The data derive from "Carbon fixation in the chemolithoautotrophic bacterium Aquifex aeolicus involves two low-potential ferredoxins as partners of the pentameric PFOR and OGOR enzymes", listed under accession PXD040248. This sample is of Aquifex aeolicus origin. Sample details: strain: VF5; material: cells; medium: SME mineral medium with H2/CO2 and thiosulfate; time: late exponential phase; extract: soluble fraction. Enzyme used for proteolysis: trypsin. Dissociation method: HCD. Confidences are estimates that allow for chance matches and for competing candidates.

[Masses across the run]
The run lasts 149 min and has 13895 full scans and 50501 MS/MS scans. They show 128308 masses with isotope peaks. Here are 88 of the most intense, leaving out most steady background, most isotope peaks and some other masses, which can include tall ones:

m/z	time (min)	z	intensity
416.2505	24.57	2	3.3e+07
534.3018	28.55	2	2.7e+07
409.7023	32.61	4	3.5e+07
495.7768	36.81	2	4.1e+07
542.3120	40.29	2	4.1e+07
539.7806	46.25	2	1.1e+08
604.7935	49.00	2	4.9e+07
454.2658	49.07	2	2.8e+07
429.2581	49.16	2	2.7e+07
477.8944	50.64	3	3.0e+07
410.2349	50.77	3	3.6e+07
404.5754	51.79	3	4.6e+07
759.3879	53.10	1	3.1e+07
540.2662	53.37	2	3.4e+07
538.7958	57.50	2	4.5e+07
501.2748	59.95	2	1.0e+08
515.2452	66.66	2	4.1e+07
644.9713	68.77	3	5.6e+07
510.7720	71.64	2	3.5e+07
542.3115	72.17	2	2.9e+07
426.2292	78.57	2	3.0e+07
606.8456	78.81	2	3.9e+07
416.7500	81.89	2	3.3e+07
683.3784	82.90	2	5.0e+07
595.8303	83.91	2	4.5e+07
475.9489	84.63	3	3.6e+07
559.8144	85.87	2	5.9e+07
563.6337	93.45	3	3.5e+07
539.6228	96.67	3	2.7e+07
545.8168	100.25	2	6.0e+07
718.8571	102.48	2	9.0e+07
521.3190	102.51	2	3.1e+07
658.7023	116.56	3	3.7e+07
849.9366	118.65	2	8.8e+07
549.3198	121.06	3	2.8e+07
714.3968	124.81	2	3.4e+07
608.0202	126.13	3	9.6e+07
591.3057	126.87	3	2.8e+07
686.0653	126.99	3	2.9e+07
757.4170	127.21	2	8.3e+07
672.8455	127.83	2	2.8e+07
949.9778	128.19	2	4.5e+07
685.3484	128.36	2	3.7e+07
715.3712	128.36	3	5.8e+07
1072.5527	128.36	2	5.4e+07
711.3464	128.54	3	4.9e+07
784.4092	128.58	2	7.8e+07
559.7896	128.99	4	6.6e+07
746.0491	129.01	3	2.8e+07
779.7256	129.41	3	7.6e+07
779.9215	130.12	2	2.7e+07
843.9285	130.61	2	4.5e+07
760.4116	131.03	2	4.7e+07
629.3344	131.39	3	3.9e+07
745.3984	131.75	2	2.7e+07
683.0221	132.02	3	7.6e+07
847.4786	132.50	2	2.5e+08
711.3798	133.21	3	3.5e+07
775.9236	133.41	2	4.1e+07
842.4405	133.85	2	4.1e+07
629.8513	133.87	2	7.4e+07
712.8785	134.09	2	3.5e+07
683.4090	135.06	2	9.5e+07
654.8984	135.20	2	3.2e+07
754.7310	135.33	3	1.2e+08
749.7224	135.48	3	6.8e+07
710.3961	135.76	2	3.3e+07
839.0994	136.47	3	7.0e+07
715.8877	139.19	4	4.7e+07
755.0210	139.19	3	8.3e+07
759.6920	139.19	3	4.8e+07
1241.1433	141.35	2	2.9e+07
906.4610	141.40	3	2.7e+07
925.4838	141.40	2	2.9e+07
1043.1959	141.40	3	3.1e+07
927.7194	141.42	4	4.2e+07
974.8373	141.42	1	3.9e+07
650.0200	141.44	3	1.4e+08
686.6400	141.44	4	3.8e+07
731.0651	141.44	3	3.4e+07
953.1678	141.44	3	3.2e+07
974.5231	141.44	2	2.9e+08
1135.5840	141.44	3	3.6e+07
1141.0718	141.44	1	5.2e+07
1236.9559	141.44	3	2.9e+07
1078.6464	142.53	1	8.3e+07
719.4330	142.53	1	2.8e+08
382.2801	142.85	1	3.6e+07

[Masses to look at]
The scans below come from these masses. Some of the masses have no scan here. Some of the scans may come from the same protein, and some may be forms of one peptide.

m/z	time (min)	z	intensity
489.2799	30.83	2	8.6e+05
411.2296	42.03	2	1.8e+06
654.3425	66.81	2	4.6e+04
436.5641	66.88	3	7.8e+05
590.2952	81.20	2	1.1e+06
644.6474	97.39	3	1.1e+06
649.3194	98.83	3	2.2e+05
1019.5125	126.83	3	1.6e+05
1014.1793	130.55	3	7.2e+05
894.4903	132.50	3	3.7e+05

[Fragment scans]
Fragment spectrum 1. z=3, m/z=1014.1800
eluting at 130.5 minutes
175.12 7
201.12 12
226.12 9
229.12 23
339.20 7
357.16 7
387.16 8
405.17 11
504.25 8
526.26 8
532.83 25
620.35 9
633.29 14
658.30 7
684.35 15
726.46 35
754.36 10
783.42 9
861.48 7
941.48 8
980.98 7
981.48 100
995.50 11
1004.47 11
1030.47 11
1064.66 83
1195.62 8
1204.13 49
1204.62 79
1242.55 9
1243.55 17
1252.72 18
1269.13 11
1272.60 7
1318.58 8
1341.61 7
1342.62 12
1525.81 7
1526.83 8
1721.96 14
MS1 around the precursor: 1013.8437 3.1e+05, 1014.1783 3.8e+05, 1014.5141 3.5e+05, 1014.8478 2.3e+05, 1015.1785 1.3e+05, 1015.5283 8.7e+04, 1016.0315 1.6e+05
Suggested sequence: VEFGAEPNTNVC[Carbamidomethyl]PVC[Carbamidomethyl]LGMPGALPIVNKR isolated at M+1 0.90
From: Aspartyl/glutamyl-tRNA(Asn/Gln) amidotransferase subunit B (gatB, O66766)
Annotated peaks: y1 175.12; a2 201.12; internal PGA 226.12; b2 229.12; internal PGAL 339.20; internal VC[Carbamidomethyl]P 357.16; internal EFGA 405.17; b5 504.25; internal PNTNV 526.26; y10 2+ 532.83; b6 633.29; y6 726.46; y16 2+ 861.48; y10 1064.66; y22-NH3 2+ 1195.62; y22 2+ 1204.13; y22 2+ isotope 1204.62; y12 1252.72; b12 1318.58; y16 1721.96

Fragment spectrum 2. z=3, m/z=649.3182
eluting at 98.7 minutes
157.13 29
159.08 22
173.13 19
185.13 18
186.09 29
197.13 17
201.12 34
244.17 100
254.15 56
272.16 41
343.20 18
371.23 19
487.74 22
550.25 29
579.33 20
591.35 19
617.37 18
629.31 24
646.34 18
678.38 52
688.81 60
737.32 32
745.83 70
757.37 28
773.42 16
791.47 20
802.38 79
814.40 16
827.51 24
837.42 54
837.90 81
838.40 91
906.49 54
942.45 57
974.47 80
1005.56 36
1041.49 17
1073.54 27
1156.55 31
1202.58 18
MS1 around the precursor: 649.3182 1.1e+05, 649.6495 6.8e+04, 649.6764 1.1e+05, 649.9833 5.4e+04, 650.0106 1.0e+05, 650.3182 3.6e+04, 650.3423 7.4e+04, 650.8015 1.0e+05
Suggested sequence: ASLALNC[Propionamide]EVHEESVFAR 0.90
From: Aspartyl/glutamyl-tRNA(Asn/Gln) amidotransferase subunit B (gatB, O66766)
Annotated peaks: internal LA-CO 157.13; b2 159.08; internal SL-CO 173.13; internal LA 185.13; internal SL 201.12; a3 244.17; b3-H2O 254.15; b3 272.16; b4 343.20; y8 2+ 487.74; y5 579.33; y11 2+ 688.81; y12-NH3 2+ 737.32; y12 2+ 745.83; y13 2+ 802.38; y7 837.42; y14 2+ 837.90; y14 2+ isotope 838.40; y8 974.47; y9 1073.54; y10 1202.58

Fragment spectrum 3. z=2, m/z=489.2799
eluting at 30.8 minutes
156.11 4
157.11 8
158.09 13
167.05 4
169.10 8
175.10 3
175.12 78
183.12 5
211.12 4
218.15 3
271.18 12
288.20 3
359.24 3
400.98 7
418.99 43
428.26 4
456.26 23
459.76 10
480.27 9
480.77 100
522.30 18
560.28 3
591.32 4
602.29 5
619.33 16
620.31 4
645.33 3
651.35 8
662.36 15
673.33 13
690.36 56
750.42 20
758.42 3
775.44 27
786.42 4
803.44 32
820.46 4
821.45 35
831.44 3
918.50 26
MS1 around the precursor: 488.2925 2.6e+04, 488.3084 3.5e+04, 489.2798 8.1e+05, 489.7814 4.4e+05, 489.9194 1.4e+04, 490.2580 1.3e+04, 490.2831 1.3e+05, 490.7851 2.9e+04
Suggested sequence: RAVEYAIR 0.99
From: Aspartyl/glutamyl-tRNA(Asn/Gln) amidotransferase subunit B (gatB, O66766)
Annotated peaks: y1-H2O 157.11; y1-NH3 158.09; y1 175.12; b2-NH3 211.12; y2-NH3 271.18; y2 288.20; y3 359.24; a4 428.26; b4 456.26; prec-H2O 2+ 480.27; prec-NH3 2+ 480.77; y4 522.30; a5 591.32; b5-NH3 602.29; b5 619.33; y5 651.35; a6 662.36; b6-NH3 673.33; b6 690.36; y6 750.42; a7 775.44; b7-NH3 786.42; b7 803.44; y7 821.45

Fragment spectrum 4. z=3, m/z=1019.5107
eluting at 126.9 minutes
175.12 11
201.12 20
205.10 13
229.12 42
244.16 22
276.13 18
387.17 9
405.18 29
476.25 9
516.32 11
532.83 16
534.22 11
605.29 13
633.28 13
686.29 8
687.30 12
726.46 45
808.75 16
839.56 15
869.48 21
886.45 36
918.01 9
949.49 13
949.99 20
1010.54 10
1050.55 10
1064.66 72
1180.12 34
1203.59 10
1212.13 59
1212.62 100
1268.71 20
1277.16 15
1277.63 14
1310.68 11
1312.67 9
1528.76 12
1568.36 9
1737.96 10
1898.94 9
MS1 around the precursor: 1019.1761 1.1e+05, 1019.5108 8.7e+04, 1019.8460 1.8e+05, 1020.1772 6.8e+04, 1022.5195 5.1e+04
Suggested sequence: VEFGAEPNTNVC[Carbamidomethyl]PVC[Carbamidomethyl]LGM[Oxidation]PGALPIVNKR isolated at M+1 0.85 or another sequence or form 0.15
From: Aspartyl/glutamyl-tRNA(Asn/Gln) amidotransferase subunit B (gatB, O66766)
Annotated peaks: y1 175.12; a2 201.12; internal FG 205.10; b2 229.12; internal FGA 276.13; internal EFGA 405.18; y4 516.32; y10 2+ 532.83; a6 605.29; b6 633.28; internal PNTNVC[Carbamidomethyl] 686.29; internal PNTNVC[Carbamidomethyl] isotope 687.30; y6 726.46; y7 839.56; y16 2+ 869.48; y17 2+ 949.49; y17 2+ isotope 949.99; y10 1064.66; y22-CH4SO 2+ 1180.12; y22-NH3 2+ 1203.59; y22 2+ 1212.13; y22 2+ isotope 1212.62; y12 1268.71; y16 1737.96

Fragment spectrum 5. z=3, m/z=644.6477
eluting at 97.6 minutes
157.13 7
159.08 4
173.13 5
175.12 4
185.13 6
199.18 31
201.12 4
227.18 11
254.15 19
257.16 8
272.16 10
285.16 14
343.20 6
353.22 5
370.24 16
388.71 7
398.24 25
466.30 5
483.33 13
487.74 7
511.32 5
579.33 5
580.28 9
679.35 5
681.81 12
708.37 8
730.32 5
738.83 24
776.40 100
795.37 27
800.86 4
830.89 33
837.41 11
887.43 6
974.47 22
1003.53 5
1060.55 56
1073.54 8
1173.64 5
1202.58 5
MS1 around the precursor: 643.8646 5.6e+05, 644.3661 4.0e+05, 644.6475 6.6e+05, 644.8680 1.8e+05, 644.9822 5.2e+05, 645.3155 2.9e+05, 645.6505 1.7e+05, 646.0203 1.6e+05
Against scan 2, this peptide measures about 14.01 Da lighter. Recurring here: that scan's b3, b4, y5, y7, y8, y8 2+, y9 and y10. Moved by the same mass, divided by the ion's charge: that scan's y11 2+ to 681.81, y12 2+ to 738.83, y13 2+ to 795.37, y14 2+ to 830.89.
Suggested sequence: ASLALNC[Carbamidomethyl]EVHEESVFAR 0.99
From: Aspartyl/glutamyl-tRNA(Asn/Gln) amidotransferase subunit B (gatB, O66766)
Annotated peaks: b2 159.08; y1 175.12; b3-H2O 254.15; b3 272.16; b4 343.20; y8 2+ 487.74; y5 579.33; y11 2+ 681.81; y6 708.37; y12-NH3 2+ 730.32; y12 2+ 738.83; y13 2+ 795.37; y14 2+ 830.89; y7 837.41; y15 2+ 887.43; y8 974.47; y9 1073.54; y10 1202.58
Looks chimeric with: ILGGGLPVGAYGGR/2 at m/z 643.86, with b2 227.18; b5 398.24; b6 511.32; y6 580.28; y7 679.35; y8 776.40; y11 1003.53; y12 1060.55; y13 1173.64

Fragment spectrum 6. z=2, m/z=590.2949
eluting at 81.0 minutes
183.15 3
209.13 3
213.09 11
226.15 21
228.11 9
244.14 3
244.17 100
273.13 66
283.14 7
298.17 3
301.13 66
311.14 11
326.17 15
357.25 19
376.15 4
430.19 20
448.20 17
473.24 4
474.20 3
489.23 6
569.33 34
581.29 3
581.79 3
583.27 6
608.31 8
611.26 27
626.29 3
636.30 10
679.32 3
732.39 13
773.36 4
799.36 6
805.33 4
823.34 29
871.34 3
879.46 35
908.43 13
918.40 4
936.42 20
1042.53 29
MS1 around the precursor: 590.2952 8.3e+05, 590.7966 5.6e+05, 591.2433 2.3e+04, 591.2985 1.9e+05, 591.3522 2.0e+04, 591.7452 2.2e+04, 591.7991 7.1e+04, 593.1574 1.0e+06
Suggested sequence: HYFYPDLPK 0.99
From: Aspartyl/glutamyl-tRNA(Asn/Gln) amidotransferase subunit B (gatB, O66766)
Annotated peaks: internal PD 213.09; y2-H2O 226.15; y2 244.17; a2 273.13; internal YF-CO 283.14; b2 301.13; internal YF 311.14; internal PDL 326.17; y3 357.25; internal YPD 376.15; b3-H2O 430.19; b3 448.20; internal YFY 474.20; internal YPDL 489.23; y5 569.33; prec-H2O 2+ 581.29; prec-H2O 2+ isotope 581.79; a4 583.27; b4 611.26; y6 732.39; b6-H2O 805.33; b6 823.34; y7 879.46; a7 908.43; b7 936.42; y8 1042.53

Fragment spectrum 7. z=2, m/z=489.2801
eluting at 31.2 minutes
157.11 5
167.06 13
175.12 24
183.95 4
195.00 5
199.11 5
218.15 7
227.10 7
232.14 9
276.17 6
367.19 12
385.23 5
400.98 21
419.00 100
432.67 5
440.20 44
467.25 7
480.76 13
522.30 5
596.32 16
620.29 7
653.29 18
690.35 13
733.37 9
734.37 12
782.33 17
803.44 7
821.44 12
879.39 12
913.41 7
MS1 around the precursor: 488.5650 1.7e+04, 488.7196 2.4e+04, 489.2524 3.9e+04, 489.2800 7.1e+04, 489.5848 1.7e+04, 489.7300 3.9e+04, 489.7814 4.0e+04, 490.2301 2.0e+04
The same precursor as scan 3 and at about the same time. Shared peaks include that scan's b6, b7, y1, y4 and y7.
Suggested sequence: RAVEYAIR 0.95
From: Aspartyl/glutamyl-tRNA(Asn/Gln) amidotransferase subunit B (gatB, O66766)
Annotated peaks: y1 175.12; y6-NH3 2+ 367.19; prec-NH3 2+ 480.76; y4 522.30; b6 690.35; y6-NH3 733.37; b7 803.44; y7 821.44

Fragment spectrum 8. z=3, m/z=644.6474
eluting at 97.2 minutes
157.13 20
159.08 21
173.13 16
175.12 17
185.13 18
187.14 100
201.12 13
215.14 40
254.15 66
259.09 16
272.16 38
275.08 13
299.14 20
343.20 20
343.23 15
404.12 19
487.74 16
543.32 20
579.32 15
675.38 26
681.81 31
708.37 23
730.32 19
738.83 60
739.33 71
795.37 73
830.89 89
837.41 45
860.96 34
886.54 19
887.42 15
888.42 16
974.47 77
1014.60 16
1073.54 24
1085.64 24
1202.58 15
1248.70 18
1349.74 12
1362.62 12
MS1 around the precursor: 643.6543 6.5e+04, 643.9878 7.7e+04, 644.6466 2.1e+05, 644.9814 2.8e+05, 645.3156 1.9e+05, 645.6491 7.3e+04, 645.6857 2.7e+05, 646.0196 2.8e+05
The same precursor as scan 5 and at about the same time. Shared peaks include scan 5's y8 2+, y9, y10, y11 2+, y12 2+, y13 2+, y14 2+ and y15 2+.
Suggested sequence: ASLALNC[Carbamidomethyl]EVHEESVFAR 0.99
From: Aspartyl/glutamyl-tRNA(Asn/Gln) amidotransferase subunit B (gatB, O66766)
Annotated peaks: internal LA-CO 157.13; b2 159.08; internal SL-CO 173.13; y1 175.12; internal LA 185.13; internal SL 201.12; b3-H2O 254.15; internal EE 259.09; b3 272.16; internal NC[Carbamidomethyl] 275.08; b4 343.20; internal NC[Carbamidomethyl]E 404.12; y8 2+ 487.74; y5 579.32; y11 2+ 681.81; y6 708.37; y12-NH3 2+ 730.32; y12 2+ 738.83; y12 2+ isotope 739.33; y13 2+ 795.37; y14 2+ 830.89; y7 837.41; y15 2+ 887.42; y8 974.47; y9 1073.54; y10 1202.58

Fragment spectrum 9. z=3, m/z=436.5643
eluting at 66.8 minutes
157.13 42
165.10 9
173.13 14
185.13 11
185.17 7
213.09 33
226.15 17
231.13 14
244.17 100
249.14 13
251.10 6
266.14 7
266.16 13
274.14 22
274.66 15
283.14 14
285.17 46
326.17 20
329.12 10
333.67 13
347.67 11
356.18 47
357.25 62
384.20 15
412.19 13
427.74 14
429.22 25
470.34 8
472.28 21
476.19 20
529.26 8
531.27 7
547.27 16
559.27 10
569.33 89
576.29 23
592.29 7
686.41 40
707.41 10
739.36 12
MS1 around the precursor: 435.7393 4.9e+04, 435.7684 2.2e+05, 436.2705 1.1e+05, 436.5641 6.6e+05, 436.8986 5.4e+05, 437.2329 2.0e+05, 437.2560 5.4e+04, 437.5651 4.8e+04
Relative to scan 6, this peptide measures about 128.10 Da heavier. The peaks in common include that scan's y2, y3 and y5. Shifted by that mass: scan 6's b2 to 429.22 (b3 here), b3 to 576.29 (b4 here), b4 to 739.36 (b5 here).
Suggested sequence: KHYFYPDLPK 0.99
From: Aspartyl/glutamyl-tRNA(Asn/Gln) amidotransferase subunit B (gatB, O66766)
Annotated peaks: internal PD 213.09; y2-H2O 226.15; y2 244.17; b2-NH3 249.14; b2 266.16; y5 2+ 285.17; internal PDL 326.17; y3 357.25; b3-NH3 412.19; b3 429.22; y4 472.28; b4-NH3 559.27; y5 569.33; b4 576.29; b5 739.36

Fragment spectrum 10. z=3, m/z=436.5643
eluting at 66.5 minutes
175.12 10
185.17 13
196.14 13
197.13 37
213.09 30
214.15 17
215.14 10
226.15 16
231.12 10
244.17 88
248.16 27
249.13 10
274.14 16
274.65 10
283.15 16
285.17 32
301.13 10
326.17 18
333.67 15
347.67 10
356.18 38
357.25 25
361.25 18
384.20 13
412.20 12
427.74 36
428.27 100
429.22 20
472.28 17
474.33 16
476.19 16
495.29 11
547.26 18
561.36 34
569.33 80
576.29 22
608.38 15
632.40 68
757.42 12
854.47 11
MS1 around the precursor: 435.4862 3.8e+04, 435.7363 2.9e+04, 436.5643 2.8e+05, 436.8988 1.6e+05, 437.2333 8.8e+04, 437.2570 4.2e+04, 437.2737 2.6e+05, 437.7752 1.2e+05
Same precursor as scan 9 and at about the same time. Recurring here: that scan's b3, b4, y2, y3, y4, y5 and y5 2+.
Suggested sequence: KHYFYPDLPK 0.99
From: Aspartyl/glutamyl-tRNA(Asn/Gln) amidotransferase subunit B (gatB, O66766)
Annotated peaks: y2-H2O 226.15; y2 244.17; b2-NH3 249.13; y5 2+ 285.17; internal PDL 326.17; y3 357.25; b3-NH3 412.20; b3 429.22; y4 472.28; y5 569.33; b4 576.29

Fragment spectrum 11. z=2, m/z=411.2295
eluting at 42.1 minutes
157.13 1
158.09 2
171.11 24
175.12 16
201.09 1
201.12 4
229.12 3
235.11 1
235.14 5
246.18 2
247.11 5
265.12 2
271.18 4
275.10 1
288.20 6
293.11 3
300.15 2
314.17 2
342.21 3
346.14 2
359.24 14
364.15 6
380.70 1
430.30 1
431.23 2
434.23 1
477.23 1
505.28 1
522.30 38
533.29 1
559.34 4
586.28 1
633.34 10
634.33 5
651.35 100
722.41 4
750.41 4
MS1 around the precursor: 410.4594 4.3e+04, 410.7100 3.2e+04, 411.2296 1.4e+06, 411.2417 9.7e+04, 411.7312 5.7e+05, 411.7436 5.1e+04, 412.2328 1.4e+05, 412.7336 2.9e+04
Against scan 3, this peptide measures about 156.10 Da lighter. Recurring here: scan 3's y1, y2, y3, y4, y5 and y6. Shifted by that mass: that scan's b4 to 300.15 (b3 here).
Suggested sequence: AVEYAIR 0.99
From: Aspartyl/glutamyl-tRNA(Asn/Gln) amidotransferase subunit B (gatB, O66766)
Annotated peaks: y1-NH3 158.09; b2 171.11; y1 175.12; internal VE-CO 201.12; internal VE 229.12; internal YA 235.11; internal EY-CO 265.12; y2-NH3 271.18; internal EY-H2O 275.10; y2 288.20; internal EY 293.11; b3 300.15; y3-NH3 342.21; internal EYA-H2O 346.14; y3 359.24; internal EYA 364.15; internal EYAI 477.23; y4-NH3 505.28; y4 522.30; y5-H2O 633.34; y5 651.35; y6 750.41

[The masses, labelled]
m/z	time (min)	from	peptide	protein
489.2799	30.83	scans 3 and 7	RAVEYAIR	gatB
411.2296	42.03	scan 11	AVEYAIR	gatB
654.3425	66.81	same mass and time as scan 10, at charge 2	KHYFYPDLPK	gatB
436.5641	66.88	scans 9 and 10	KHYFYPDLPK	gatB
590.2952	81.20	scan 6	HYFYPDLPK	gatB
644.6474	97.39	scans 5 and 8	ASLALNC[Carbamidomethyl]EVHEESVFAR	gatB
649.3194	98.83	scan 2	ASLALNC[Propionamide]EVHEESVFAR	gatB
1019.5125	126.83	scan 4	VEFGAEPNTNVC[Carbamidomethyl]PVC[Carbamidomethyl]LGM[Oxidation]PGALPIVNKR isolated at M+1	gatB
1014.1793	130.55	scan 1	VEFGAEPNTNVC[Carbamidomethyl]PVC[Carbamidomethyl]LGMPGALPIVNKR isolated at M+1	gatB
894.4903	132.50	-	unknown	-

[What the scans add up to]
- Scans 1, 2, 3, 4, 5, 6, 7, 8, 9, 10 and 11: 6 peptides of Aspartyl/glutamyl-tRNA(Asn/Gln) amidotransferase subunit B (gatB, O66766). These scans cover residues 29-90 of its 478 residues.